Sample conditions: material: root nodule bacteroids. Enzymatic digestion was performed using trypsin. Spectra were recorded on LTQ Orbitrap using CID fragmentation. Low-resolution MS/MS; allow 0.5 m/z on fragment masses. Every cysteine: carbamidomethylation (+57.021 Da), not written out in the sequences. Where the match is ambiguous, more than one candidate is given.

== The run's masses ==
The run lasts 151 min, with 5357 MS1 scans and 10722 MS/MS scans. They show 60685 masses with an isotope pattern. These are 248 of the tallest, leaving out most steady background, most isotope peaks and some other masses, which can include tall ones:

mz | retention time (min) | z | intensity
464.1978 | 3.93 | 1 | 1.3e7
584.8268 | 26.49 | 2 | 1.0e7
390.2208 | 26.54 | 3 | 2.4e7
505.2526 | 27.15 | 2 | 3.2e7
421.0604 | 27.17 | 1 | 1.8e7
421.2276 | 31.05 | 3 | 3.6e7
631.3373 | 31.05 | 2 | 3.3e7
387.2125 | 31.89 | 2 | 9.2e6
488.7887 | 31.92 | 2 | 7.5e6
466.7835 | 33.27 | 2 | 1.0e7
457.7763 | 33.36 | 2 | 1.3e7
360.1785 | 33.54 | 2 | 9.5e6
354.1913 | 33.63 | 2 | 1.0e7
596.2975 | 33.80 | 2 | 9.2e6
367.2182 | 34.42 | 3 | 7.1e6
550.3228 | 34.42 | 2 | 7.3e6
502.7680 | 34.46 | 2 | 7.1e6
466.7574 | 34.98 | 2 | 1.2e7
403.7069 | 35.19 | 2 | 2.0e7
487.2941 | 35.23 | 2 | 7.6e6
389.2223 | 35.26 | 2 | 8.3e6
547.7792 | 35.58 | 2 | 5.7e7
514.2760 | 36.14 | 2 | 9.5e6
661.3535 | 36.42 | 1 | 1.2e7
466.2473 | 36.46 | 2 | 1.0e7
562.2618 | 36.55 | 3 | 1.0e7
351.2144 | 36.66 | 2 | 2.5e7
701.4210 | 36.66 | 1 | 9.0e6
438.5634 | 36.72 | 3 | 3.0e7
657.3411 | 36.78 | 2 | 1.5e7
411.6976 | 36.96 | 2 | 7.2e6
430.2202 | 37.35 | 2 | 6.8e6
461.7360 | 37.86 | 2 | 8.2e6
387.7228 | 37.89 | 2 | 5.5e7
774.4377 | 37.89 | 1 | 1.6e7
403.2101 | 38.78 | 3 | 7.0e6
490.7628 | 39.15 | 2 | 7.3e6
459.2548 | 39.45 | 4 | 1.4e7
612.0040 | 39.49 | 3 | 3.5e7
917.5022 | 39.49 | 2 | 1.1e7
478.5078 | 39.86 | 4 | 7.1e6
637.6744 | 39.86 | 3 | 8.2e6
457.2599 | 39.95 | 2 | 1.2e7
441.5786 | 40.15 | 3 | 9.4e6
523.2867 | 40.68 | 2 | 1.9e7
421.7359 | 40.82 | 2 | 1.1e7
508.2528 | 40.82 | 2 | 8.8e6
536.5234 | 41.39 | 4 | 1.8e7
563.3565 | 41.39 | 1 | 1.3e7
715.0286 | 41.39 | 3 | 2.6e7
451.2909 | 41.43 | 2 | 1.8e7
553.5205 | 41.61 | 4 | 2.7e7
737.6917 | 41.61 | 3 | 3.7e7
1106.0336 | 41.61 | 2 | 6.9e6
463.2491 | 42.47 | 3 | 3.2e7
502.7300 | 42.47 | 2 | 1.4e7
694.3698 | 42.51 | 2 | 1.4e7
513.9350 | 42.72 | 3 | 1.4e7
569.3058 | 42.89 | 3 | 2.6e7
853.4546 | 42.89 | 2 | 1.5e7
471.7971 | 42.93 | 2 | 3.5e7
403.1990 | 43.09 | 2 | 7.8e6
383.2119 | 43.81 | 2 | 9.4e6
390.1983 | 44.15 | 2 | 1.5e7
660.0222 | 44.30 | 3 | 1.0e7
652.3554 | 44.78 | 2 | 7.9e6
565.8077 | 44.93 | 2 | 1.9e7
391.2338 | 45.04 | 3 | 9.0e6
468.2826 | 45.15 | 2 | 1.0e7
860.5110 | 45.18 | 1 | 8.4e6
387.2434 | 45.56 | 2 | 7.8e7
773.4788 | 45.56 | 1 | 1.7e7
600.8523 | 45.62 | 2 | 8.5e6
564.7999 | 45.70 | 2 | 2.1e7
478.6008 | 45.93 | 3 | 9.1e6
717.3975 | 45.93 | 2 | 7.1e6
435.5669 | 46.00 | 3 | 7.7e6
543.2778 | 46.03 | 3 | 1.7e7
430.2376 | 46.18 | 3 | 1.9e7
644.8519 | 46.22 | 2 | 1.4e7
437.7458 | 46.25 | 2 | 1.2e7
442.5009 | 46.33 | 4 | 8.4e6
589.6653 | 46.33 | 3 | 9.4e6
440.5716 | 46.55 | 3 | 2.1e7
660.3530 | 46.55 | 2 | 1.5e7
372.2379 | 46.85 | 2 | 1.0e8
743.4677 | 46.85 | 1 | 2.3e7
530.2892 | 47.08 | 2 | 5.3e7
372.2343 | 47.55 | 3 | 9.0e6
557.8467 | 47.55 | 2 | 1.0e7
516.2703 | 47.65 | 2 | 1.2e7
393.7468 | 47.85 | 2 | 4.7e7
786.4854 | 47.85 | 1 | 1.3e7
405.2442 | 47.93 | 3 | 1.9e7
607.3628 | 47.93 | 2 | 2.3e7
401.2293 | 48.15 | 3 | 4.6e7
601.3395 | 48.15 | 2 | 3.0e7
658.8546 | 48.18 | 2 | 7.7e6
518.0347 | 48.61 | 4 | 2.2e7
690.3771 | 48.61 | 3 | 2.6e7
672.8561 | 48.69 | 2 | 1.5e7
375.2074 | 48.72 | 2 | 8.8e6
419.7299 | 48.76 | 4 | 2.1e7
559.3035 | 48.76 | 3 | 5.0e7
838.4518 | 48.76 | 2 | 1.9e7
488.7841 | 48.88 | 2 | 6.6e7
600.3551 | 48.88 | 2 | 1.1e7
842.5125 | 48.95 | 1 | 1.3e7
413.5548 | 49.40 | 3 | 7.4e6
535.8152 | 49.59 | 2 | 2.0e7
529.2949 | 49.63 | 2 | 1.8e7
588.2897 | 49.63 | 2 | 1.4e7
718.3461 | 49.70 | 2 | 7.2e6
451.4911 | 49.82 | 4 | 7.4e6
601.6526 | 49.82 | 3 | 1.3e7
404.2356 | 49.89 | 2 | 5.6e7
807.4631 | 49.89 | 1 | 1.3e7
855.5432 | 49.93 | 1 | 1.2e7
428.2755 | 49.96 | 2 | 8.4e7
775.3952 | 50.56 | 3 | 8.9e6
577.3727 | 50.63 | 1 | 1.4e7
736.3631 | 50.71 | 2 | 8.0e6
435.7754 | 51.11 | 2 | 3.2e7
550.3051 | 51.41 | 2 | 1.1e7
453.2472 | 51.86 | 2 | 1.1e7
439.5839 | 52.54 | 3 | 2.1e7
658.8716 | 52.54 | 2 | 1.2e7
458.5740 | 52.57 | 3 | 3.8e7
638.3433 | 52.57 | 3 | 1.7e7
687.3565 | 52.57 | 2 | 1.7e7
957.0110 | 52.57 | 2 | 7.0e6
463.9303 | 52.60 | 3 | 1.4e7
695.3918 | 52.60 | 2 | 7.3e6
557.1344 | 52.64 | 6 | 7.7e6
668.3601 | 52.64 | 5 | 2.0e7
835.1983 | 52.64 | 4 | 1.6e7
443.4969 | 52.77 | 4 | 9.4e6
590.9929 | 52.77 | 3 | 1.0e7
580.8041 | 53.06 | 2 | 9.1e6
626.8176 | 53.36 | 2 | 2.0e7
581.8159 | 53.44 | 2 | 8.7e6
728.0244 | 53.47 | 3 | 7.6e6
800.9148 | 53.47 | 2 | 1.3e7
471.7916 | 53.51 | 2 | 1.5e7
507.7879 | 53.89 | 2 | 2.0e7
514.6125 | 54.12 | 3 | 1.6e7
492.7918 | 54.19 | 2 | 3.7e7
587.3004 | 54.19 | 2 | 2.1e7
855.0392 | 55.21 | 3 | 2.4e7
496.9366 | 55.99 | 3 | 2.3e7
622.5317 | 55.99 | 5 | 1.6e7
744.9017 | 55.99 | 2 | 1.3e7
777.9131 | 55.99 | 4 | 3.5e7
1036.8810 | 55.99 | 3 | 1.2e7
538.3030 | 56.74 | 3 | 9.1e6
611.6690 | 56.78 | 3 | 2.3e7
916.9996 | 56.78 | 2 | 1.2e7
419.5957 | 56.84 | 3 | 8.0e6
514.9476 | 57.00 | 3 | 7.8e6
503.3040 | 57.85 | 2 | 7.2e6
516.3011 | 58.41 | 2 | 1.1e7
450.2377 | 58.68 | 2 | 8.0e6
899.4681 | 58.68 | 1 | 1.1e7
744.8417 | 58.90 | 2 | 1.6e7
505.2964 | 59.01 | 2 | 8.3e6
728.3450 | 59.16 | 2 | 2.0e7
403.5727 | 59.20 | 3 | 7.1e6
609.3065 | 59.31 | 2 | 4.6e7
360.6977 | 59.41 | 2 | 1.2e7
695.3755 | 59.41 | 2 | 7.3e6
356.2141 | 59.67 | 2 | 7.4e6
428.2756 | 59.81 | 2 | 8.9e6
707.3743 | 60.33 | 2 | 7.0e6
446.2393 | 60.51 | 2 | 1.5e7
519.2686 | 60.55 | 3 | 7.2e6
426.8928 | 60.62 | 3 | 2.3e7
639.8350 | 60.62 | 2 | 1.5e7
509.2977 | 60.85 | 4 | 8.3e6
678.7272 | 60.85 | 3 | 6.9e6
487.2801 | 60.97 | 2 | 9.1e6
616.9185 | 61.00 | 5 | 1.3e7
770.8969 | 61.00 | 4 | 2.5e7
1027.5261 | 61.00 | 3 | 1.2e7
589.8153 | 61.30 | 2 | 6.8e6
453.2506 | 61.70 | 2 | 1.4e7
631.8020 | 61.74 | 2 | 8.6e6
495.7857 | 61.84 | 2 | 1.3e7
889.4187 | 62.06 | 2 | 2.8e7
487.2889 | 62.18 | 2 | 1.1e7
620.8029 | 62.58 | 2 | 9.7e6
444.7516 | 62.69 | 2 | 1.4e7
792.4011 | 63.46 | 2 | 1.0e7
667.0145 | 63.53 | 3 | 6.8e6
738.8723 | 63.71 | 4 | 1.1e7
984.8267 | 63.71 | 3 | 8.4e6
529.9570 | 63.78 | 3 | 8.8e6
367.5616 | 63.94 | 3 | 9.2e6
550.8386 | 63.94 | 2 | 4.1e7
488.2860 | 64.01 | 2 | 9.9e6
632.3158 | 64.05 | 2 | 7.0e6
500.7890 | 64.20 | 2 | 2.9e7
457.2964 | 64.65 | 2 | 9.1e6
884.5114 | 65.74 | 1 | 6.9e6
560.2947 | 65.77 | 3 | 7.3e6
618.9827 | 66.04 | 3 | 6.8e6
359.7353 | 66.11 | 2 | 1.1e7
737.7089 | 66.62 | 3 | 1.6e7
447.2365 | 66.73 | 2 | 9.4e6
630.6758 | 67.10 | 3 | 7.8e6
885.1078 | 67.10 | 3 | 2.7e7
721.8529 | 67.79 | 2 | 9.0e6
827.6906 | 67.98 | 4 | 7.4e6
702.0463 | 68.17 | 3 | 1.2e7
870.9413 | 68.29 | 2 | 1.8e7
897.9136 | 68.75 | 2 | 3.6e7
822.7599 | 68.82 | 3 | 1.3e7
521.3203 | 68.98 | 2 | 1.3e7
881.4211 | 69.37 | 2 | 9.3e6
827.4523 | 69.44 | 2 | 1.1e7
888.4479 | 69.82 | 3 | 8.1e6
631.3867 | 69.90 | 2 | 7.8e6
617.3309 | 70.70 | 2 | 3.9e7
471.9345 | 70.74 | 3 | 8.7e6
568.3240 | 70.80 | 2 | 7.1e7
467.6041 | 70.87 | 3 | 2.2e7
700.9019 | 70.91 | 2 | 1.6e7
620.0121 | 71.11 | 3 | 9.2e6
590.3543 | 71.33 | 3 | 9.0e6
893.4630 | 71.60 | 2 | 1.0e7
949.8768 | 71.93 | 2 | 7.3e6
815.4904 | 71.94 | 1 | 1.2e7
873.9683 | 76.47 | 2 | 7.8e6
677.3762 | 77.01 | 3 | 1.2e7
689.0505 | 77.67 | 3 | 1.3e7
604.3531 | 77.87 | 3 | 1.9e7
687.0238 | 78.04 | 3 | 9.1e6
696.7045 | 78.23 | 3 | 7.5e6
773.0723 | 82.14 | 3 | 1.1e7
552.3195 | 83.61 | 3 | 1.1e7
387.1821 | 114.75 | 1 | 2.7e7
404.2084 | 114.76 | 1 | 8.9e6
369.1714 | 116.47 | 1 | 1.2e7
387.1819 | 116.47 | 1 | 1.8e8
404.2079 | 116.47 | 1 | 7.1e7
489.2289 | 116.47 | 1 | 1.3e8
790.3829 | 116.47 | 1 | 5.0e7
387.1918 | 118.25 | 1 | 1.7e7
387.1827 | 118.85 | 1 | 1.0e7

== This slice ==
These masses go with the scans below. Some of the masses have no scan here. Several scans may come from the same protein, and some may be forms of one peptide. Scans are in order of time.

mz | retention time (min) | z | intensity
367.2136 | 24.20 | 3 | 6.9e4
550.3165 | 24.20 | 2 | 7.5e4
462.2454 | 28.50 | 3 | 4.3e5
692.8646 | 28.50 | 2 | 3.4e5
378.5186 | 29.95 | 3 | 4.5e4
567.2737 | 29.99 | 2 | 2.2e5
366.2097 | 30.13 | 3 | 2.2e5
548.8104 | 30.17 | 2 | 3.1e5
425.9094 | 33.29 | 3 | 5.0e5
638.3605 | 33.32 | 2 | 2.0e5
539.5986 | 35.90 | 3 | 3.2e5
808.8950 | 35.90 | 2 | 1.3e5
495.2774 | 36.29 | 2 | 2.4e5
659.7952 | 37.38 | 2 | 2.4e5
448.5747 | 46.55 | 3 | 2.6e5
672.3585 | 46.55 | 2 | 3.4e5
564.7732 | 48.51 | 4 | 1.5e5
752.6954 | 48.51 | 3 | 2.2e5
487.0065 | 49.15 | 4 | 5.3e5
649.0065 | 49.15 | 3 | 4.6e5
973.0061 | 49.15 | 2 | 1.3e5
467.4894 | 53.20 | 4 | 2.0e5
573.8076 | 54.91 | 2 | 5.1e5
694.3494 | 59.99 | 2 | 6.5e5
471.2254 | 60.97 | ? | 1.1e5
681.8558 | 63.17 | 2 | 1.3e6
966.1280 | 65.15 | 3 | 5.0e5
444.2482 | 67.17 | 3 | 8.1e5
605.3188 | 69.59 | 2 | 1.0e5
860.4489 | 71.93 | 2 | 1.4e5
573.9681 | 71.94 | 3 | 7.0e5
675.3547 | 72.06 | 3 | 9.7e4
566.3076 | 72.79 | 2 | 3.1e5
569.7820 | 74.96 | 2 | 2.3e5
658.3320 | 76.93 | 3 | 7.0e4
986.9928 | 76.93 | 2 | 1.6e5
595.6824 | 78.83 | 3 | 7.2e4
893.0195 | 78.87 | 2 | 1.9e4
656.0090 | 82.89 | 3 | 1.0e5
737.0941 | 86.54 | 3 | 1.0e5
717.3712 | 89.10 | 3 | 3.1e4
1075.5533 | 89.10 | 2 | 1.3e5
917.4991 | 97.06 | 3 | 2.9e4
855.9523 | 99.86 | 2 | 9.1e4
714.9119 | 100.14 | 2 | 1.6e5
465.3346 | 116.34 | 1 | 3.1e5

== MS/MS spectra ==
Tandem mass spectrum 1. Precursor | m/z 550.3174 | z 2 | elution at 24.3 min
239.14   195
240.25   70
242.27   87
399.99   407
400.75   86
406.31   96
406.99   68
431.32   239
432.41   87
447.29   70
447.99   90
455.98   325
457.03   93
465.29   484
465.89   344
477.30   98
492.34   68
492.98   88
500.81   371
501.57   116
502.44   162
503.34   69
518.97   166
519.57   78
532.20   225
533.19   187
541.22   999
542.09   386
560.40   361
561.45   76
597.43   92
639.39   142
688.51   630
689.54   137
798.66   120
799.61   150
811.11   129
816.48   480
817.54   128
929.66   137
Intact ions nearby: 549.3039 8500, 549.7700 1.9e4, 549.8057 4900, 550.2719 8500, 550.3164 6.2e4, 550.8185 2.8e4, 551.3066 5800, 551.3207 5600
Peak labels: 431.32 y3, 560.40 y4, 688.51 y5, 816.48 y6, 929.66 y7, 465.29 y7++, 500.81 y8++, 799.61 y6-NH3, 541.22 p-H2O++, 432.41 y3 isotope, 561.45 y4 isotope, 689.54 y5 isotope, 817.54 y6 isotope
Sequence: VAIQKEQQR
ID confidence: fairly high
Not ruled out: nothing close
Protein: Lytic transglycosylase (CUJ84_Chr003193, A0A2K9Z5K8)

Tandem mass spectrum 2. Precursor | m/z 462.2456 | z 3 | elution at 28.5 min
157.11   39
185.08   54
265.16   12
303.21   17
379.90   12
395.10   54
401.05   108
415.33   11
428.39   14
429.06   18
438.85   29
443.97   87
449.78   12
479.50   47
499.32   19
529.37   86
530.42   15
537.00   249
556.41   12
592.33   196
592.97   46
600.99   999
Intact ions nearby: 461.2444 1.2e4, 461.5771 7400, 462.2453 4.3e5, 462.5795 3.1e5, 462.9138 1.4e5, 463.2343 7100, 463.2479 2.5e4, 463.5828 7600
Peak labels: 529.37 y4, 443.97 y8++, 479.50 y9++, 537.00 y10++, 600.99 y11++, 401.05 y11+++, 438.85 y12+++, 185.08 b2, 530.42 y4 isotope
Sequence: ALQDAGATKPEQR
ID confidence: high
Not ruled out: nothing close
Protein: dITP/XTP pyrophosphatase (A4A59_10955, A0A154IP26)

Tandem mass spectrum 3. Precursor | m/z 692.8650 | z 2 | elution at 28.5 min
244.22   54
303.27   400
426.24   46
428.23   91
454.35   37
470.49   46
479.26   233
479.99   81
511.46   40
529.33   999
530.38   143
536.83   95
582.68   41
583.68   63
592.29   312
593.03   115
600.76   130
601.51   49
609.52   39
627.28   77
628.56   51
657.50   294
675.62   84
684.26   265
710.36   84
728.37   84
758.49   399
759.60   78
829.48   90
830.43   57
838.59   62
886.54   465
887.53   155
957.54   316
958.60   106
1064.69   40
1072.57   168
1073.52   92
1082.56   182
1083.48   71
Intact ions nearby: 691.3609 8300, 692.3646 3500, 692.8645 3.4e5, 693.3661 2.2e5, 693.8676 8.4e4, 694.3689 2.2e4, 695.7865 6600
Same neutral mass as scan 2, in a different charge state and at about the same time. Recurring here: that scan's y4, y9++, y10++ and y11++.
Peak labels: 303.27 y2, 529.33 y4, 758.49 y6, 829.48 y7, 886.54 y8, 957.54 y9, 479.26 y9++, 1072.57 y10, 536.83 y10++, 600.76 y11++, 428.23 b4, 627.28 b7, 728.37 b8, 1082.56 b11, 710.36 b8-H2O, 838.59 b9-H2O, 1064.69 b11-H2O, 657.50 y5 or y12++, 530.38 y4 isotope, 759.60 y6 isotope, 830.43 y7 isotope, 887.53 y8 isotope, 958.60 y9 isotope, 1073.52 y10 isotope, 1083.48 b11 isotope
Sequence: ALQDAGATKPEQR
ID confidence: high
Not ruled out: nothing close
Protein: dITP/XTP pyrophosphatase (A4A59_10955, A0A154IP26)

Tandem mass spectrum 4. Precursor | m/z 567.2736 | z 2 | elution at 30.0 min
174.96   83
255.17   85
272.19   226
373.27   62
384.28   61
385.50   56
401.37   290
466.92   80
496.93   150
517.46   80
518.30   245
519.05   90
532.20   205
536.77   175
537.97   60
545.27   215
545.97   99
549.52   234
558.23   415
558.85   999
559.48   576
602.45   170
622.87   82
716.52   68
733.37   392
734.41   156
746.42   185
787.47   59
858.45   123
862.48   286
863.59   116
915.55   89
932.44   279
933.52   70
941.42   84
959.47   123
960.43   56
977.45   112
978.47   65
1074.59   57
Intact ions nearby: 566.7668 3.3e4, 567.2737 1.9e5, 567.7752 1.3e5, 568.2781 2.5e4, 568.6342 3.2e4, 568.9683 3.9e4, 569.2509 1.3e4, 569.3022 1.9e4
Peak labels: 602.45 y6, 733.37 y7, 862.48 y8, 977.45 y9, 272.19 b2, 401.37 b3, 532.20 b4, 787.47 b7, 858.45 b8, 959.47 b9, 716.52 y7-NH3, 255.17 b2-NH3, 384.28 b3-NH3, 941.42 b9-H2O, 373.27 a3, 558.23 p-H2O++, 734.41 y7 isotope, 863.59 y8 isotope, 978.47 y9 isotope
Sequence: RDEMPTGATR
ID confidence: high
Not ruled out: nothing close
Protein: Aldo/keto reductase (GUK36_20065, A0A444IFE7)

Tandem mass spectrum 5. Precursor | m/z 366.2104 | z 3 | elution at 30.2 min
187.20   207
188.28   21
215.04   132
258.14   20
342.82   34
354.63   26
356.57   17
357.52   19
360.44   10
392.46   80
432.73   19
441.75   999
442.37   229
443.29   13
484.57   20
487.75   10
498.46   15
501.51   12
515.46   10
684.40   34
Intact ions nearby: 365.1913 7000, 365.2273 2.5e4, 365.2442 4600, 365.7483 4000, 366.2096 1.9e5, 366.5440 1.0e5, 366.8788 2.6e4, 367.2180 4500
Peak labels: 684.40 y7, 342.82 y7++, 392.46 y8++, 441.75 y9++, 215.04 b2, 354.63 b7++, 187.20 a2 or y2-NH3
Sequence: TIVVASHNAGK
ID confidence: high
Not ruled out: nothing close
Protein: dITP/XTP pyrophosphatase (A4A59_10955, A0A154IP26)

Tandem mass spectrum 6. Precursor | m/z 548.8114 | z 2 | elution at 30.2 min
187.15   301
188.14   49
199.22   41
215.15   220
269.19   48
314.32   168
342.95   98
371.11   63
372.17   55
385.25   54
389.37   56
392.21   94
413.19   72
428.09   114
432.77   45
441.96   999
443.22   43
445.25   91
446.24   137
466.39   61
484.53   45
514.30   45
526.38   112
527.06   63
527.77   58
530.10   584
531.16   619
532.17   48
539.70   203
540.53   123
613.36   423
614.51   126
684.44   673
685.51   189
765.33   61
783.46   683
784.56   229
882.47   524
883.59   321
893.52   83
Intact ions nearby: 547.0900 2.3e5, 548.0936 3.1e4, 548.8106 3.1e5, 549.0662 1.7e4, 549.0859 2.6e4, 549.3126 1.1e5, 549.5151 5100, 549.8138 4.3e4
Same neutral mass as scan 5, at another charge and at about the same time. Recurring here: that scan's b2, y7, y7++, y8++ and y9++.
Peak labels: 389.37 y4, 526.38 y5, 613.36 y6, 684.44 y7, 342.95 y7++, 783.46 y8, 392.21 y8++, 882.47 y9, 441.96 y9++, 215.15 b2, 314.32 b3, 413.19 b4, 484.53 b5, 893.52 b9, 371.11 y4-H2O, 765.33 y8-H2O, 466.39 b5-H2O, 187.15 a2, 385.25 a4, 539.70 p-H2O++, 614.51 y6 isotope, 685.51 y7 isotope, 784.56 y8 isotope, 883.59 y9 isotope
Sequence: TIVVASHNAGK
ID confidence: high
Not ruled out: nothing close
Protein: dITP/XTP pyrophosphatase (A4A59_10955, A0A154IP26)

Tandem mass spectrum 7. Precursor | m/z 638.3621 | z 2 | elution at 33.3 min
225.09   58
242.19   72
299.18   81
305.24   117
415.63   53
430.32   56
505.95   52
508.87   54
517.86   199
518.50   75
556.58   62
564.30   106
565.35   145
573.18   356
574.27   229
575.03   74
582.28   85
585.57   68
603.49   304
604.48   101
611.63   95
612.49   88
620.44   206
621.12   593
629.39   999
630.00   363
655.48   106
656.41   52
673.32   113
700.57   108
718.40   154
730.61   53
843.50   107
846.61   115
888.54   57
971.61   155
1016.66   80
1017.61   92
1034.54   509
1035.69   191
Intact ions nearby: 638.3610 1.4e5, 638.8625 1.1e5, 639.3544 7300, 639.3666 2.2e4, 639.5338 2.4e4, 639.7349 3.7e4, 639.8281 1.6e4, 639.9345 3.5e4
Peak labels: 305.24 y3, 603.49 y6, 718.40 y7, 846.61 y8, 1034.54 y10, 517.86 y10++, 582.28 y11++, 242.19 b2, 299.18 b3, 430.32 b4, 673.32 b6, 730.61 b7, 843.50 b8, 971.61 b9, 565.35 b11++, 585.57 y6-H2O, 1016.66 y10-H2O, 1017.61 y10-NH3, 508.87 y10-H2O++, 225.09 b2-NH3, 655.48 b6-H2O, 629.39 p-H2O++, 604.48 y6 isotope, 1035.69 y10 isotope
Sequence: IQGMKDGLKGTK
ID confidence: high
Not ruled out: nothing close
Protein: ABC transporter substrate-binding protein (ELI03_10120, A0A4Q8XYM2)

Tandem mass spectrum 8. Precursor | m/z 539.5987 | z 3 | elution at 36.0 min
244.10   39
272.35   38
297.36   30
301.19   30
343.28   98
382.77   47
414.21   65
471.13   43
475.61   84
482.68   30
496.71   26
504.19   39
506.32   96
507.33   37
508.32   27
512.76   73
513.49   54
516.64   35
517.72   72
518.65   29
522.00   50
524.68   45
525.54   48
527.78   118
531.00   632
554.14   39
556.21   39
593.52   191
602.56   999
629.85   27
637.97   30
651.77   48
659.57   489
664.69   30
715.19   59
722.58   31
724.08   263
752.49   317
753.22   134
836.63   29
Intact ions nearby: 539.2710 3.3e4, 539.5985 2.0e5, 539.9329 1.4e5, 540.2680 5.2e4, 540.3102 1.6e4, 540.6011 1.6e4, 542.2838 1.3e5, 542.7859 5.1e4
Peak labels: 343.28 y3, 506.32 y4, 836.63 y8, 602.56 y11++, 659.57 y12++, 724.08 y13++, 752.49 y14++, 414.21 b4, 512.76 b10++, 637.97 b12++, 593.52 y5 or y11-H2O++, 507.33 y4 isotope
Sequence: LGENPNRGGESYAPR
ID confidence: high
Not ruled out: nothing close
Protein: Aldo/keto reductase (GUK36_20065, A0A444IFE7)

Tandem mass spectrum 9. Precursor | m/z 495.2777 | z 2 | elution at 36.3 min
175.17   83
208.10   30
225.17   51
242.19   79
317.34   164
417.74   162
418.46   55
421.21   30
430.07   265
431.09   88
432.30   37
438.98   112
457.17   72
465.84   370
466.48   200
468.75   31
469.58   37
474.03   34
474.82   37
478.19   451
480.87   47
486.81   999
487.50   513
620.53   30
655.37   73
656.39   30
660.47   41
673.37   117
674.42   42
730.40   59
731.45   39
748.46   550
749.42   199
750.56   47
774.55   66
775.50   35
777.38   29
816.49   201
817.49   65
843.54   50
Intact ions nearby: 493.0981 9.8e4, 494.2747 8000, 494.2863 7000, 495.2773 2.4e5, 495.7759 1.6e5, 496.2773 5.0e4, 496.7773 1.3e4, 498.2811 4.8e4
Against scan 7, the neutral mass is about 286.17 Da lighter. Recurring here: that scan's b6 and b8. Moved by the same mass, divided by the ion's charge: scan 7's y6 to 317.34 (y3 here), y10 to 748.46 (y7 here), y11++ to 438.98 (y8++ here).
Peak labels: 317.34 y3, 748.46 y7, 438.98 y8++, 673.37 b6, 843.54 b8, 225.17 b2-NH3, 655.37 b6-H2O, 749.42 y7 isotope
Sequence: IQGMKDGLK
ID confidence: fairly high
Not ruled out: nothing close
Protein: ABC transporter substrate-binding protein (ELI03_10120, A0A4Q8XYM2)

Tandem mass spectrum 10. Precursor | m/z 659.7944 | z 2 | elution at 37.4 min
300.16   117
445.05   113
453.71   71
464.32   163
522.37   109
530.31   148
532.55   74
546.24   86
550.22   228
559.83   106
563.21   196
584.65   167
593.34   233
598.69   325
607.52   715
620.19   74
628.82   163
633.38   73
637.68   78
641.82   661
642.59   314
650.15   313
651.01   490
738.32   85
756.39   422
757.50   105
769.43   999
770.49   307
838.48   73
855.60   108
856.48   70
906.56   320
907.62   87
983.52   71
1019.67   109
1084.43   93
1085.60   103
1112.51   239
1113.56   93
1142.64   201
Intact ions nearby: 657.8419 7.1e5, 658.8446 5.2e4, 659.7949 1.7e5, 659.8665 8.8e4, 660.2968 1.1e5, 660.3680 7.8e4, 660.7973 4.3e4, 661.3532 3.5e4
Peak labels: 593.34 y5, 756.39 y6, 1084.43 y9, 563.21 b5, 983.52 b8, 1112.51 b9, 607.52 b10++, 738.32 y6-H2O, 546.24 b5-NH3, 464.32 y4 or b4, 855.60 y7 or b7, 651.01 p-H2O++, 757.50 y6 isotope, 1113.56 b9 isotope
Sequence: YANDVYEKETS
ID confidence: high
Not ruled out: nothing close
Protein: Superoxide dismutase (PHAVU_009G141600g, V7AZE6, Phaseolus vulgaris)

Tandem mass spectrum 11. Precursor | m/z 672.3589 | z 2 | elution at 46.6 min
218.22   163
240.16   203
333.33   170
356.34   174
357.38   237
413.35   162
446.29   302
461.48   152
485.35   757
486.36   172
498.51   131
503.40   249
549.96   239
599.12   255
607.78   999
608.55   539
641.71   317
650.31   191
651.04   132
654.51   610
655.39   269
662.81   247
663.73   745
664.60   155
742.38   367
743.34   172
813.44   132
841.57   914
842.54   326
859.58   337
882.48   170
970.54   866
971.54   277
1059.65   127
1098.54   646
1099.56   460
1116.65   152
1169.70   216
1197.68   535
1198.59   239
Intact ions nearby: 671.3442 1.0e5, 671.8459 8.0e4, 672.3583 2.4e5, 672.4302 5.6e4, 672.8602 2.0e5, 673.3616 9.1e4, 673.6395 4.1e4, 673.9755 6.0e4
Peak labels: 503.40 y4, 859.58 y7, 1116.65 y9, 485.35 b4, 742.38 b6, 841.57 b7, 970.54 b8, 1098.54 b9, 1197.68 b10, 357.38 y3-NH3, 1169.70 a10, 356.34 b3 or y3-H2O, 549.96 b9++ or y9-H2O++, 663.73 p-H2O++, 743.34 b6 isotope, 842.54 b7 isotope, 1099.56 b9 isotope, 1198.59 b10 isotope
Sequence: ARQEWAVEQVK
ID confidence: high
Not ruled out: nothing close
Protein: AP endonuclease (A4U53_04820, A0A179BH52)

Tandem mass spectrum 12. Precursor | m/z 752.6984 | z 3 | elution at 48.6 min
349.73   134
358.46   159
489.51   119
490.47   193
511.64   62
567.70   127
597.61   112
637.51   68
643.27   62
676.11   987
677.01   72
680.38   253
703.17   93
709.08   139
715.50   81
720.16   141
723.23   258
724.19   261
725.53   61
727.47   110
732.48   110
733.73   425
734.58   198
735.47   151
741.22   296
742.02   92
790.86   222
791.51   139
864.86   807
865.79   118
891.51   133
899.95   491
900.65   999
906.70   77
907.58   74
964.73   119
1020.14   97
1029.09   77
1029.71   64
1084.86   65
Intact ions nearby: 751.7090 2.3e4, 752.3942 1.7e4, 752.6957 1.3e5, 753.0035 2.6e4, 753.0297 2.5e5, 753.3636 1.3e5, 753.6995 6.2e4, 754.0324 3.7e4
Peak labels: 715.50 y6, 358.46 y6++, 676.11 y13++, 733.73 y14++, 489.51 y14+++, 790.86 y15++, 864.86 y16++, 899.95 y17++, 643.27 y18+++
Sequence: VTEKAFDDFAGSGTDQAANRR
ID confidence: fairly high
Not ruled out: nothing close
Protein: AP endonuclease (A4U53_04820, A0A179BH52)

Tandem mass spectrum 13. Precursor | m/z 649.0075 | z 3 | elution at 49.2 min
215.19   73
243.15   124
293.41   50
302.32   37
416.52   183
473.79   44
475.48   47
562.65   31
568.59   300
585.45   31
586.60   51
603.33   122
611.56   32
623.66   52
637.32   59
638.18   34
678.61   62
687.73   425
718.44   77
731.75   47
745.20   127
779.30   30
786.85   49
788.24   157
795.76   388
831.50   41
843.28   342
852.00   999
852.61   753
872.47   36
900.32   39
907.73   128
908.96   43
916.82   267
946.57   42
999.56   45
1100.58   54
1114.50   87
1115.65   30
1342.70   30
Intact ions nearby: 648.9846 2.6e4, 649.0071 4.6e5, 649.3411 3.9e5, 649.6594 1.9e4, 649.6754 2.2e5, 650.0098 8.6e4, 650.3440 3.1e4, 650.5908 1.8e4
Peak labels: 603.33 y5, 302.32 y5++, 718.44 y6, 831.50 y7, 416.52 y7++, 946.57 y8, 473.79 y8++, 687.73 y12++, 745.20 y13++, 795.76 y14++, 852.00 y15++, 568.59 y15+++, 916.82 y16++, 243.15 b2, 999.56 b9, 1114.50 b10, 1342.70 b12, 585.45 y5-H2O, 1100.58 y10-H2O, 907.73 y16-H2O++, 215.19 a2, 1115.65 b10 isotope
Sequence: IELTDVRGDDIDQTRAK
ID confidence: high
Not ruled out: nothing close
Protein: ABC transporter substrate-binding protein (ELI03_10120, A0A4Q8XYM2)

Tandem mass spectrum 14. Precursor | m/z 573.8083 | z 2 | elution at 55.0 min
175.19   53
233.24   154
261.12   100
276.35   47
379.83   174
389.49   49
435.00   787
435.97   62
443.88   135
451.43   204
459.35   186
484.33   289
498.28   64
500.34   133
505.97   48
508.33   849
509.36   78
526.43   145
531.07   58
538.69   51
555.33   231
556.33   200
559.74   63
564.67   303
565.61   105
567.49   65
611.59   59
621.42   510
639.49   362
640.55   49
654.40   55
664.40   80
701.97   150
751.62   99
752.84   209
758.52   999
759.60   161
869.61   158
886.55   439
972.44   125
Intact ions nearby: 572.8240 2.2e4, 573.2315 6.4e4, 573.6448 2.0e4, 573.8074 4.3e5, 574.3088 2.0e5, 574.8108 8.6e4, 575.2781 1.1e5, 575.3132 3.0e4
Peak labels: 175.19 y1, 451.43 y3, 508.33 y4, 621.42 y5, 758.52 y6, 379.83 y6++, 886.55 y7, 443.88 y7++, 500.34 y8++, 261.12 b2, 389.49 b3, 526.43 b4, 639.49 b5, 972.44 b8, 869.61 y7-NH3, 435.00 y7-H2O++, 233.24 a2, 498.28 a4, 564.67 p-H2O++, 640.55 b5 isotope, 759.60 y6 isotope
Sequence: FIQHLGFER
ID confidence: high
Not ruled out: nothing close
Protein: Lytic transglycosylase (CUJ84_Chr003193, A0A2K9Z5K8)

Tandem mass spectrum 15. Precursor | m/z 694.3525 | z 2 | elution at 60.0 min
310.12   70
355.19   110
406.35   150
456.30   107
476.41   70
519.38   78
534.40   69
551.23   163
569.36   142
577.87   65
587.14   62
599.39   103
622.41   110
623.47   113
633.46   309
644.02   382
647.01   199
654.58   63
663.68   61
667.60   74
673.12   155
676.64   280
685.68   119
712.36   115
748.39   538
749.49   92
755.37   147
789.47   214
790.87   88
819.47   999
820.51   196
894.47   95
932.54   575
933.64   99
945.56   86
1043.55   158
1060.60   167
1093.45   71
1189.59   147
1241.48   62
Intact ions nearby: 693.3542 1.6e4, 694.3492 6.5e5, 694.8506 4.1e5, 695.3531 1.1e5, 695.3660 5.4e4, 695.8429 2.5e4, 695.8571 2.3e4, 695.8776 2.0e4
Peak labels: 406.35 y4, 519.38 y5, 633.46 y6, 748.39 y7, 819.47 y8, 932.54 y9, 1060.60 y10, 1189.59 y11, 644.02 y12++, 456.30 b4, 569.36 b5, 755.37 b7, 1043.55 y10-NH3, 310.12 b3-H2O, 551.23 b5-H2O, 622.41 b6-H2O, 1093.45 b11-NH3, 685.68 p-H2O++, 749.49 y7 isotope, 820.51 y8 isotope, 933.64 y9 isotope
Sequence: TPEQLADNLGAMK
ID confidence: high
Not ruled out: nothing close
Protein: Aldo/keto reductase (GUK36_20065, A0A444IFE7)

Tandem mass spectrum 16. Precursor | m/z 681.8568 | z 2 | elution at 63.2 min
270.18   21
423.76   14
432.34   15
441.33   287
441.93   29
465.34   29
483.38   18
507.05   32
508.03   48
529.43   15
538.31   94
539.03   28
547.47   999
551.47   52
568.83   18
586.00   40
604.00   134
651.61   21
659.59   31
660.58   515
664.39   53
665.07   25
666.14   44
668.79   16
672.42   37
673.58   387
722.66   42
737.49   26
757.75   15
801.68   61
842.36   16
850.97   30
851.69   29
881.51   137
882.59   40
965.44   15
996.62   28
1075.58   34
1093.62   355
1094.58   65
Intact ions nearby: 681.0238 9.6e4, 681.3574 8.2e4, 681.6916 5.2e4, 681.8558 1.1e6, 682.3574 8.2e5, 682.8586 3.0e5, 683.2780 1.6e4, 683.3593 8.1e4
Peak labels: none
Sequence: unidentified

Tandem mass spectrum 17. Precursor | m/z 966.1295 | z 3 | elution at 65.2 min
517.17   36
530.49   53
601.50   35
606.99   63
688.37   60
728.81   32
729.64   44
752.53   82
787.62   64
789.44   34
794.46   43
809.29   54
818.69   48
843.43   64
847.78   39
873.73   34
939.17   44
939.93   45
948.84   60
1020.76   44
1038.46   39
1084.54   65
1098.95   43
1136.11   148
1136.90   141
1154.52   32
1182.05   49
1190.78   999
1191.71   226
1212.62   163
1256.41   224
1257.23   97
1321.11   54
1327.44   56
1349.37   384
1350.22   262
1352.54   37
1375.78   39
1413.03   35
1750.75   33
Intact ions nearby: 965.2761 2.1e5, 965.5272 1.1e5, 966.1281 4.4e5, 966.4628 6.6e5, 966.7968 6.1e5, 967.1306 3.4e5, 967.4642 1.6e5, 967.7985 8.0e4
Peak labels: 530.49 y4, 601.50 y5, 787.62 y7, 1212.62 y11, 606.99 y11++, 809.29 y14++, 873.73 y15++, 939.17 y16++, 1084.54 y18++, 1190.78 y20++, 794.46 y20+++, 1256.41 y21++, 1321.11 y22++, 1349.37 y23++, 517.17 b5, 729.64 b7, 752.53 y13++ or b13-H2O++
Sequence: AQGEMPDYQMELKYPEQASVAVQQR
ID confidence: high
Not ruled out: nothing close
Protein: ABC transporter substrate-binding protein (ELI03_10120, A0A4Q8XYM2)

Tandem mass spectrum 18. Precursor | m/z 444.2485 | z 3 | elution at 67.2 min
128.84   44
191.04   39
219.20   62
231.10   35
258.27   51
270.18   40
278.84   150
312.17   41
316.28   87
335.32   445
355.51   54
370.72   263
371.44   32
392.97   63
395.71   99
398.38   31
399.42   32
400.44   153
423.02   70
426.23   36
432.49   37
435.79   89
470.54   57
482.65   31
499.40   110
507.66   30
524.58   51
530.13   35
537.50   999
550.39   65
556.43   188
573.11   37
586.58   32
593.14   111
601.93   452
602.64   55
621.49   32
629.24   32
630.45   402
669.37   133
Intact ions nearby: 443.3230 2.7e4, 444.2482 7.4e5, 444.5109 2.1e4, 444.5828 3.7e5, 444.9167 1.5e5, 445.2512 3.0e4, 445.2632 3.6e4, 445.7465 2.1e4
Peak labels: 400.44 y3, 499.40 y4, 556.43 y5, 278.84 y5++, 669.37 y6, 335.32 y6++, 370.72 y7++, 537.50 y9++, 601.93 y10++, 630.45 y11++, 258.27 b3, 593.14 y10-H2O++, 426.23 b4-H2O
Sequence: AGEWFALGVKPR
ID confidence: high
Not ruled out: nothing close
Protein: Lytic transglycosylase (CUJ84_Chr003193, A0A2K9Z5K8)

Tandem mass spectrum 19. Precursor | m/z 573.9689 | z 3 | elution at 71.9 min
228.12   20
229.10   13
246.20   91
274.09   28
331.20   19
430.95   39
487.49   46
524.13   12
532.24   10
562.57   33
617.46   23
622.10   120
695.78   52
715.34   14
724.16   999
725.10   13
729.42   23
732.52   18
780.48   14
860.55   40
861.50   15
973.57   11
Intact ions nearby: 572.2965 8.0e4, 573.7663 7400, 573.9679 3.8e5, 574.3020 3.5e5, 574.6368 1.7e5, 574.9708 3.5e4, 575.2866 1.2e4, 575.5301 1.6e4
Peak labels: 617.46 y5, 973.57 y9, 487.49 y9++, 622.10 y12++, 695.78 y13++, 724.16 y14++, 274.09 b2, 331.20 b3, 729.42 b7-H2O, 246.20 a2
Sequence: CIGFVGLLGADNAKER
ID confidence: high
Not ruled out: nothing close
Protein: ABC transporter substrate-binding protein (ELI03_10120, A0A4Q8XYM2)

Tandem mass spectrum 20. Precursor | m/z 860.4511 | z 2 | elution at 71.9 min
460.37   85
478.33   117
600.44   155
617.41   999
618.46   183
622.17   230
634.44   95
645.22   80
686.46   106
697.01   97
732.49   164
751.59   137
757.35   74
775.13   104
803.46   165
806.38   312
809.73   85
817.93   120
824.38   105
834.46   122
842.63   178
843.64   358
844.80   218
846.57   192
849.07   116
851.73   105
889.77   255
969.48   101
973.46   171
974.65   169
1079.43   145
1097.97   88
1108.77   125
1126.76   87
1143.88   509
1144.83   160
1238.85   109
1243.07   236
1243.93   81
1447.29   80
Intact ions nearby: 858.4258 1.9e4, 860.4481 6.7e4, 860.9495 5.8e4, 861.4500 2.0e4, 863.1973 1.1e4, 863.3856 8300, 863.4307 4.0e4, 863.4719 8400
Peak labels: 617.41 y5, 732.49 y6, 803.46 y7, 1143.88 y11, 622.17 y12++, 478.33 b4, 634.44 b6, 600.44 y5-NH3, 1126.76 y11-NH3, 460.37 b4-H2O, 842.63 b8-H2O, 851.73 p-H2O++, 618.46 y5 isotope, 1144.83 y11 isotope
Sequence: CIGFVGLLGADNAKER
ID confidence: fairly high
Not ruled out: nothing close
Protein: ABC transporter substrate-binding protein (ELI03_10120, A0A4Q8XYM2)

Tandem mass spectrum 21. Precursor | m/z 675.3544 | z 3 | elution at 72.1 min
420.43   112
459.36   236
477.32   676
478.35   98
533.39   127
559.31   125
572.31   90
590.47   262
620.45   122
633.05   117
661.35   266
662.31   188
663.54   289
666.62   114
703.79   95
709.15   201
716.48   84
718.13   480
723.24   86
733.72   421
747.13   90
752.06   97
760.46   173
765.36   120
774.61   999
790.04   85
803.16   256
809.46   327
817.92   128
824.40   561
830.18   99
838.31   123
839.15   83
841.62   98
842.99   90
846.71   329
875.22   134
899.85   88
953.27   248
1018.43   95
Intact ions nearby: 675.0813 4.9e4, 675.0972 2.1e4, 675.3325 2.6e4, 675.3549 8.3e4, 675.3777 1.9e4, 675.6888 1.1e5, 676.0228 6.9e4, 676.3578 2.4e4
Peak labels: 420.43 y4, 477.32 y5, 590.47 y6, 760.46 y8, 559.31 y11++, 633.05 b12++, 661.35 b13++, 718.13 b14++, 774.61 b15++, 803.16 b16++, 846.71 b17++, 875.22 b18++, 459.36 y5-H2O, 572.31 y6-H2O, 478.35 y5 isotope
Sequence: LQSLGHDVGEIDGILGSGTR
ID confidence: fairly high
Not ruled out: nothing close
Protein: Lytic transglycosylase (CUJ84_Chr003193, A0A2K9Z5K8)

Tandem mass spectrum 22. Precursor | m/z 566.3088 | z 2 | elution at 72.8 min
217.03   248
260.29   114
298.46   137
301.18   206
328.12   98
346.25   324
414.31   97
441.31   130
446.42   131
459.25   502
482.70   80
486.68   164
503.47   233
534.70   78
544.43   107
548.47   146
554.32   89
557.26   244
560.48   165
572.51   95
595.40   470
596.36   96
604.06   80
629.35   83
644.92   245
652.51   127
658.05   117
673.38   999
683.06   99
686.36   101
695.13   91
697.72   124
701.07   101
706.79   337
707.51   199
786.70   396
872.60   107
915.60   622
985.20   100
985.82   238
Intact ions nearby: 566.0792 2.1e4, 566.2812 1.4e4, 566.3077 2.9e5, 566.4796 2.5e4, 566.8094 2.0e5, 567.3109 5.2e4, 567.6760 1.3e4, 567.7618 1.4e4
Peak labels: 260.29 y2, 446.42 y3, 503.47 y4, 560.48 y5, 673.38 y6, 786.70 y7, 915.60 y8, 217.03 b2, 346.25 b3, 459.25 b4, 572.51 b5, 629.35 b6, 686.36 b7, 872.60 b8, 328.12 b3-H2O, 441.31 b4-H2O, 554.32 b5-H2O, 557.26 p-H2O++
Sequence: SEEIIGGWLK
ID confidence: high
Not ruled out: nothing close
Protein: Aldo/keto reductase (GUK36_20065, A0A444IFE7)

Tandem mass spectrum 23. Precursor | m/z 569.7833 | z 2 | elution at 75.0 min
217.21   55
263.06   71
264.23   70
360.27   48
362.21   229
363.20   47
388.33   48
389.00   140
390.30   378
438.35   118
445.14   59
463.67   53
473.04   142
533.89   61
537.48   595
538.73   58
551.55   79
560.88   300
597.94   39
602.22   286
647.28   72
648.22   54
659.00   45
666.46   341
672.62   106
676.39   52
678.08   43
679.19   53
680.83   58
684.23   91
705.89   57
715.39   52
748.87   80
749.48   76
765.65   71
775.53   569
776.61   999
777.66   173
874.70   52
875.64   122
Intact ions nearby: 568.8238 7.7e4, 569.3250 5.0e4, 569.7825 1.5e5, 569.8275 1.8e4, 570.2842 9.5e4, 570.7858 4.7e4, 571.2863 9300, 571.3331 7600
Peak labels: 390.30 y3, 537.48 y4, 666.46 y5, 360.27 b3, 473.04 b4, 602.22 b5, 749.48 b6, 560.88 p-H2O++
Sequence: [Gln->pyro-Glu]-QTFLEFSQR
ID confidence: fairly high
Not ruled out: nothing close
Protein: Lytic transglycosylase (CUJ84_Chr003193, A0A2K9Z5K8)

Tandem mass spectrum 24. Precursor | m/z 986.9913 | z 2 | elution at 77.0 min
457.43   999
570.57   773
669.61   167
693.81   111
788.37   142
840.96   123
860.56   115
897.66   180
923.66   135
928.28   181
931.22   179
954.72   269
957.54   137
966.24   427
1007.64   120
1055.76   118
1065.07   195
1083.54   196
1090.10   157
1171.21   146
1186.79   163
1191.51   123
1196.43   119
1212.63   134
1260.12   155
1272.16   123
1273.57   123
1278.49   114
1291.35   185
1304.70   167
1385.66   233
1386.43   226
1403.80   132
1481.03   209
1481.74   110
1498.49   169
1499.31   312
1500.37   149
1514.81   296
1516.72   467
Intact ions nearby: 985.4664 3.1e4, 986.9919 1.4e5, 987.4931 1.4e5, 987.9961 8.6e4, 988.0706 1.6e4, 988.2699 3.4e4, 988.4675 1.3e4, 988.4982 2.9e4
Peak labels: 457.43 y4, 570.57 y5, 669.61 y6, 897.66 y8, 954.72 y9, 1083.54 y10, 1514.81 y14, 1191.51 b12, 1304.70 b13, 1403.80 b14, 1516.72 b15, 1385.66 b14-H2O
Sequence: DGNTAFGNLEGDLVLPQGR
ID confidence: high
Not ruled out: nothing close
Protein: Lytic transglycosylase (CUJ84_Chr003193, A0A2K9Z5K8)

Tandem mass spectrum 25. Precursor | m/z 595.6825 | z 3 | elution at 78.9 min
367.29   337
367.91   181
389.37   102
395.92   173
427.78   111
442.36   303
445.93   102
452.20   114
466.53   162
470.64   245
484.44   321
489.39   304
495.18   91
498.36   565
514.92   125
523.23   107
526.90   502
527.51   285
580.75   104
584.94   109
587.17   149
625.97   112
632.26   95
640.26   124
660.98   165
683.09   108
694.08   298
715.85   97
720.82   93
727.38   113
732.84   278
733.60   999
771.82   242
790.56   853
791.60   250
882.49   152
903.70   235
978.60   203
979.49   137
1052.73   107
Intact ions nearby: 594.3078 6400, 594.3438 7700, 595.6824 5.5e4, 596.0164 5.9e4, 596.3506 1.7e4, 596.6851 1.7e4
Peak labels: 466.53 y4, 523.23 y5, 733.60 y7, 367.29 y7++, 790.56 y8, 395.92 y8++, 903.70 y9, 694.08 y13++, 882.49 b7, 498.36 b8++, 1052.73 b9, 526.90 b9++, 632.26 b11++, 489.39 b8-H2O++, 791.60 y8 isotope
Sequence: IREIQELIGPLGFTAK
ID confidence: fairly high
Not ruled out: nothing close
Protein: dITP/XTP pyrophosphatase (A4A59_10955, A0A154IP26)

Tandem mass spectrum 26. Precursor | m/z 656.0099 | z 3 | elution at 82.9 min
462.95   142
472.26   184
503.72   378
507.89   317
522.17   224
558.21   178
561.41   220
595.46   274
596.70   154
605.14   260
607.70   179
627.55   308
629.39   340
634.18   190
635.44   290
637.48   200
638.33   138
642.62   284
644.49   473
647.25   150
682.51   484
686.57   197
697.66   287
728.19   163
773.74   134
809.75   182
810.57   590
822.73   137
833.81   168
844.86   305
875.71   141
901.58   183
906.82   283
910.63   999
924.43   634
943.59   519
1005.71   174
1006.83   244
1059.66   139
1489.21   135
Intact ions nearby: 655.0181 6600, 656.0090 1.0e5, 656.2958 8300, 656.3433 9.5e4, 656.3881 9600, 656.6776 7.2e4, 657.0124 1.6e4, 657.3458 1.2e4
Peak labels: 595.46 y4, 682.51 y5, 810.57 y7, 924.43 y8, 462.95 y8++, 635.44 y11++, 697.66 b7, 844.86 b8, 943.59 b9, 472.26 b9++, 522.17 b10++, 607.70 b12++, 686.57 b14++, 910.63 b17++, 634.18 b13-H2O++, 901.58 b17-H2O++
Sequence: ADKPTLAFVVNGASDFWK
ID confidence: high
Not ruled out: nothing close
Protein: ABC transporter substrate-binding protein (ELI03_10120, A0A4Q8XYM2)

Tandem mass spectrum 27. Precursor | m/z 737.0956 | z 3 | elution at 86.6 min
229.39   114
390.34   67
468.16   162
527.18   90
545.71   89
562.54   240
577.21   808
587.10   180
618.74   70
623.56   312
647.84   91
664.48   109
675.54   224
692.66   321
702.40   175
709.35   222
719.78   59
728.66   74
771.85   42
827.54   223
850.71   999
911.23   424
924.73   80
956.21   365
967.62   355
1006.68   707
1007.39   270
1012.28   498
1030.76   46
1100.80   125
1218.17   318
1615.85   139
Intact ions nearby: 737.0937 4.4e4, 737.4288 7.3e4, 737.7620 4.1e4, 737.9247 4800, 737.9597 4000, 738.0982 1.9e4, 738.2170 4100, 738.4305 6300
Peak labels: none
Sequence: none found

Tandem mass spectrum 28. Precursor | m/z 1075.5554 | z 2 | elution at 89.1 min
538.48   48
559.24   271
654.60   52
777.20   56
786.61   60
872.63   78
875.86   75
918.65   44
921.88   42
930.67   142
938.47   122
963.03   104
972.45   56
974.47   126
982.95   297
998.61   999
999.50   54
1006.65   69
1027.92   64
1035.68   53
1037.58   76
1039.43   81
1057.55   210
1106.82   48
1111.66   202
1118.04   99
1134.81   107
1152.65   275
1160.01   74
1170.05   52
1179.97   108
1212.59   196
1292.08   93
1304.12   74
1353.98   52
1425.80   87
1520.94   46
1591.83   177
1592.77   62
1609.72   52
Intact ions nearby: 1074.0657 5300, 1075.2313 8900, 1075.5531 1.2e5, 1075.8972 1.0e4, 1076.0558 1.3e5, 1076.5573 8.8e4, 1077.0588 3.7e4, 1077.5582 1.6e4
Peak labels: 559.24 y4, 786.61 y6, 998.61 y8, 1111.66 y9, 1212.59 y10, 982.95 y16++, 938.47 b8, 1039.43 b9, 1152.65 b10, 1591.83 b14, 999.50 y8 isotope, 1592.77 b14 isotope
Sequence: GQPWLQEVTLPDNLPWEK
ID confidence: fairly high
Not ruled out: nothing close
Protein: Lytic transglycosylase (CUJ84_Chr003193, A0A2K9Z5K8)

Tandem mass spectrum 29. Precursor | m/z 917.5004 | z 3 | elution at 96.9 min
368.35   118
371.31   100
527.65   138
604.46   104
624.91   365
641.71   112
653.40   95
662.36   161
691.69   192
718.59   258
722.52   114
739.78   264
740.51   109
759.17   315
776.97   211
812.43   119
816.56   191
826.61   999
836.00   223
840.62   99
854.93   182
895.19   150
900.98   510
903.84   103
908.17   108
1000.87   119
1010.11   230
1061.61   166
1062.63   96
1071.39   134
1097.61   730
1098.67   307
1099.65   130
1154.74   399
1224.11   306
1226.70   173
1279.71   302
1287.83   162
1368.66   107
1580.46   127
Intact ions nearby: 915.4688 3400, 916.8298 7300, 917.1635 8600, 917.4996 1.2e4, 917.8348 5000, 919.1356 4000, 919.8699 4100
Peak labels: 816.56 y8, 1097.61 y11, 740.51 b8, 691.69 b14++, 826.61 b17++, 1224.11 b25++, 1287.83 b27++, 1098.67 y11 isotope
Sequence: AHGGSMAQVALAWTAAQPAITSVILGAR selected as M+2
ID confidence: low
Not ruled out: AHGGSMAQVALAWTAAQ[Deamidated]PAITSVILGAR selected as M+1 - very low
Protein: Aldo/keto reductase (GUK36_20065, A0A444IFE7), if the peptide is right

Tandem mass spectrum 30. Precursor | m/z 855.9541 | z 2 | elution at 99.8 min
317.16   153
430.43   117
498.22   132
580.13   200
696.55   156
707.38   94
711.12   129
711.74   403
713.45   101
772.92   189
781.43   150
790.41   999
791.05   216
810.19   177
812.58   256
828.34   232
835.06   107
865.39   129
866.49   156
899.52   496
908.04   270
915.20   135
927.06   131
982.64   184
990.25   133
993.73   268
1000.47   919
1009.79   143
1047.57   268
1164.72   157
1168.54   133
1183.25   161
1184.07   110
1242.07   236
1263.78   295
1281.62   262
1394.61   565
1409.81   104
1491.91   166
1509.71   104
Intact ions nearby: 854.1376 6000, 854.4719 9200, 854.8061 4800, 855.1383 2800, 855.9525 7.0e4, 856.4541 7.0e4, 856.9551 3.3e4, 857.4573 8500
Peak labels: 317.16 y3, 430.43 y4, 711.74 y7, 812.58 y8, 1409.81 y14, 828.34 b8, 899.52 b9, 1000.47 b10, 1168.54 b12, 1281.62 b13, 1394.61 b14, 866.49 y9-NH3, 1263.78 b13-H2O
Sequence: LGMPADGWATPALLNAL
ID confidence: high
Not ruled out: nothing close
Protein: Lytic transglycosylase (CUJ84_Chr003193, A0A2K9Z5K8)

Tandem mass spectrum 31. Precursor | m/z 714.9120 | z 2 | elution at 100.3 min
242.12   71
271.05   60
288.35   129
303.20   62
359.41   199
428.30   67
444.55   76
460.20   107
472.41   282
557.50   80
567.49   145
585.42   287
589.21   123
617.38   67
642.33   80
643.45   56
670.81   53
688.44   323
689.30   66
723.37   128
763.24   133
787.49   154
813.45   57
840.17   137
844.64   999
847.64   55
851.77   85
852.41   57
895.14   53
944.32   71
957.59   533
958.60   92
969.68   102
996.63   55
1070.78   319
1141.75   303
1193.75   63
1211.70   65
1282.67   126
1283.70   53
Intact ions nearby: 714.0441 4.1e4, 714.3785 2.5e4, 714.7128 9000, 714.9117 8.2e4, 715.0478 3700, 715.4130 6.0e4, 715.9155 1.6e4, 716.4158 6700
Peak labels: 460.20 y4, 589.21 y5, 688.44 y6, 787.49 y7, 844.64 y8, 957.59 y9, 1070.78 y10, 1141.75 y11, 288.35 b2, 359.41 b3, 472.41 b4, 585.42 b5, 642.33 b6, 969.68 b9, 1211.70 b11, 1282.67 b12, 567.49 b5-H2O, 723.37 b7-H2O, 1193.75 b11-H2O, 557.50 a5, 689.30 y6 isotope, 958.60 y9 isotope, 1283.70 b12 isotope
Sequence: TWAIIGVVEEIAK
ID confidence: high
Not ruled out: nothing close
Protein: Aldo/keto reductase (GUK36_20065, A0A444IFE7)

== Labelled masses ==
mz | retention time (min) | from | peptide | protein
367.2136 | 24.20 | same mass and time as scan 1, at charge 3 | VAIQKEQQR | Lytic transglycosylase (A0A2K9Z5K8)
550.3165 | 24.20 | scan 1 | VAIQKEQQR | Lytic transglycosylase (A0A2K9Z5K8)
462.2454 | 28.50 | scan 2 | ALQDAGATKPEQR | dITP/XTP pyrophosphatase (A0A154IP26)
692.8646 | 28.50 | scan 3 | ALQDAGATKPEQR | dITP/XTP pyrophosphatase (A0A154IP26)
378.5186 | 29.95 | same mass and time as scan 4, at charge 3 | RDEMPTGATR | Aldo/keto reductase (A0A444IFE7)
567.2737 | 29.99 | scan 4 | RDEMPTGATR | Aldo/keto reductase (A0A444IFE7)
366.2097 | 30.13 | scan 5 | TIVVASHNAGK | dITP/XTP pyrophosphatase (A0A154IP26)
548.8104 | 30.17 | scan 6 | TIVVASHNAGK | dITP/XTP pyrophosphatase (A0A154IP26)
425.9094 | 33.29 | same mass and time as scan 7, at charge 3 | IQGMKDGLKGTK | ABC transporter substrate-binding protein (A0A4Q8XYM2)
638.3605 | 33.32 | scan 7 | IQGMKDGLKGTK | ABC transporter substrate-binding protein (A0A4Q8XYM2)
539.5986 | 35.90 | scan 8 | LGENPNRGGESYAPR | Aldo/keto reductase (A0A444IFE7)
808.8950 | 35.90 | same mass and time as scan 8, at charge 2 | LGENPNRGGESYAPR | Aldo/keto reductase (A0A444IFE7)
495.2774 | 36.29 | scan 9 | IQGMKDGLK | ABC transporter substrate-binding protein (A0A4Q8XYM2)
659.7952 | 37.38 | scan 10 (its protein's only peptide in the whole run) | YANDVYEKETS | Superoxide dismutase (V7AZE6) (rests on one peptide)
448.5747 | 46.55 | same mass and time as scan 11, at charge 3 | ARQEWAVEQVK | AP endonuclease (A0A179BH52)
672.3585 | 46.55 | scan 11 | ARQEWAVEQVK | AP endonuclease (A0A179BH52)
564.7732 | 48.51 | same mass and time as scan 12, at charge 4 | VTEKAFDDFAGSGTDQAANRR | AP endonuclease (A0A179BH52)
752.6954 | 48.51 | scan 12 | VTEKAFDDFAGSGTDQAANRR | AP endonuclease (A0A179BH52)
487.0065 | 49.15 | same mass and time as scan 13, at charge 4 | IELTDVRGDDIDQTRAK | ABC transporter substrate-binding protein (A0A4Q8XYM2)
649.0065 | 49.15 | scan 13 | IELTDVRGDDIDQTRAK | ABC transporter substrate-binding protein (A0A4Q8XYM2)
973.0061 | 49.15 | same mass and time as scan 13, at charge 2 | IELTDVRGDDIDQTRAK | ABC transporter substrate-binding protein (A0A4Q8XYM2)
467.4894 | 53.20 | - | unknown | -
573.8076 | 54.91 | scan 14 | FIQHLGFER | Lytic transglycosylase (A0A2K9Z5K8)
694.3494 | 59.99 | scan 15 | TPEQLADNLGAMK | Aldo/keto reductase (A0A444IFE7)
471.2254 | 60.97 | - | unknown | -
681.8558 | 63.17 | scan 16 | unknown | -
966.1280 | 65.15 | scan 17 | AQGEMPDYQMELKYPEQASVAVQQR | ABC transporter substrate-binding protein (A0A4Q8XYM2)
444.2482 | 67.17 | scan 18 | AGEWFALGVKPR | Lytic transglycosylase (A0A2K9Z5K8)
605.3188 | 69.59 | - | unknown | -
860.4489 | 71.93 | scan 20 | CIGFVGLLGADNAKER | ABC transporter substrate-binding protein (A0A4Q8XYM2)
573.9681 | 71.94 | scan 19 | CIGFVGLLGADNAKER | ABC transporter substrate-binding protein (A0A4Q8XYM2)
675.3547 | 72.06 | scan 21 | LQSLGHDVGEIDGILGSGTR | Lytic transglycosylase (A0A2K9Z5K8)
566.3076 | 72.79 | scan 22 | SEEIIGGWLK | Aldo/keto reductase (A0A444IFE7)
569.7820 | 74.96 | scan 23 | [Gln->pyro-Glu]-QTFLEFSQR | Lytic transglycosylase (A0A2K9Z5K8)
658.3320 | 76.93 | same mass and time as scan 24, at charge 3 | DGNTAFGNLEGDLVLPQGR | Lytic transglycosylase (A0A2K9Z5K8)
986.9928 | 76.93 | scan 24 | DGNTAFGNLEGDLVLPQGR | Lytic transglycosylase (A0A2K9Z5K8)
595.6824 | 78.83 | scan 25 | IREIQELIGPLGFTAK | dITP/XTP pyrophosphatase (A0A154IP26)
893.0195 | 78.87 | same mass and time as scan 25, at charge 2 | IREIQELIGPLGFTAK | dITP/XTP pyrophosphatase (A0A154IP26)
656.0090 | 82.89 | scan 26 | ADKPTLAFVVNGASDFWK | ABC transporter substrate-binding protein (A0A4Q8XYM2)
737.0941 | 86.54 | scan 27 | unknown | -
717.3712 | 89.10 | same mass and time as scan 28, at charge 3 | GQPWLQEVTLPDNLPWEK | Lytic transglycosylase (A0A2K9Z5K8)
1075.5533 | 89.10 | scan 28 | GQPWLQEVTLPDNLPWEK | Lytic transglycosylase (A0A2K9Z5K8)
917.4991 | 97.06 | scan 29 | AHGGSMAQVALAWTAAQPAITSVILGAR selected as M+2 (uncertain) | Aldo/keto reductase (A0A444IFE7), if the peptide is right
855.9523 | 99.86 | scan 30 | LGMPADGWATPALLNAL | Lytic transglycosylase (A0A2K9Z5K8)
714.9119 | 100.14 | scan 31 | TWAIIGVVEEIAK | Aldo/keto reductase (A0A444IFE7)
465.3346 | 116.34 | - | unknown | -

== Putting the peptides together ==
- Scans 1, 14, 18, 21, 23, 24, 28 and 30: 8 peptides of Lytic transglycosylase (CUJ84_Chr003193, A0A2K9Z5K8). These scans cover residues 87-95, 234-260, 269-299 and 360-405 of its 405 residues.
- Scans 2, 3, 5, 6 and 25: 3 peptides of dITP/XTP pyrophosphatase (A4A59_10955, A0A154IP26). These scans cover residues 8-34 and 113-125 of its 214 residues.
- Scans 4, 8, 15, 22 and 31: 5 peptides of Aldo/keto reductase (GUK36_20065, A0A444IFE7). These scans cover residues 58-67, 220-244, 250-262 and 291-303 of its 343 residues. Scan 29 may belong here too.
- Scans 7, 9, 13, 17, 19, 20 and 26: 6 peptides of ABC transporter substrate-binding protein (ELI03_10120, A0A4Q8XYM2). These scans cover residues 28-45, 54-78 and 155-199 of its 320 residues.
- Scans 11 and 12: 2 peptides of AP endonuclease (A4U53_04820, A0A179BH52). These scans cover residues 111-121 and 326-346 of its 351 residues.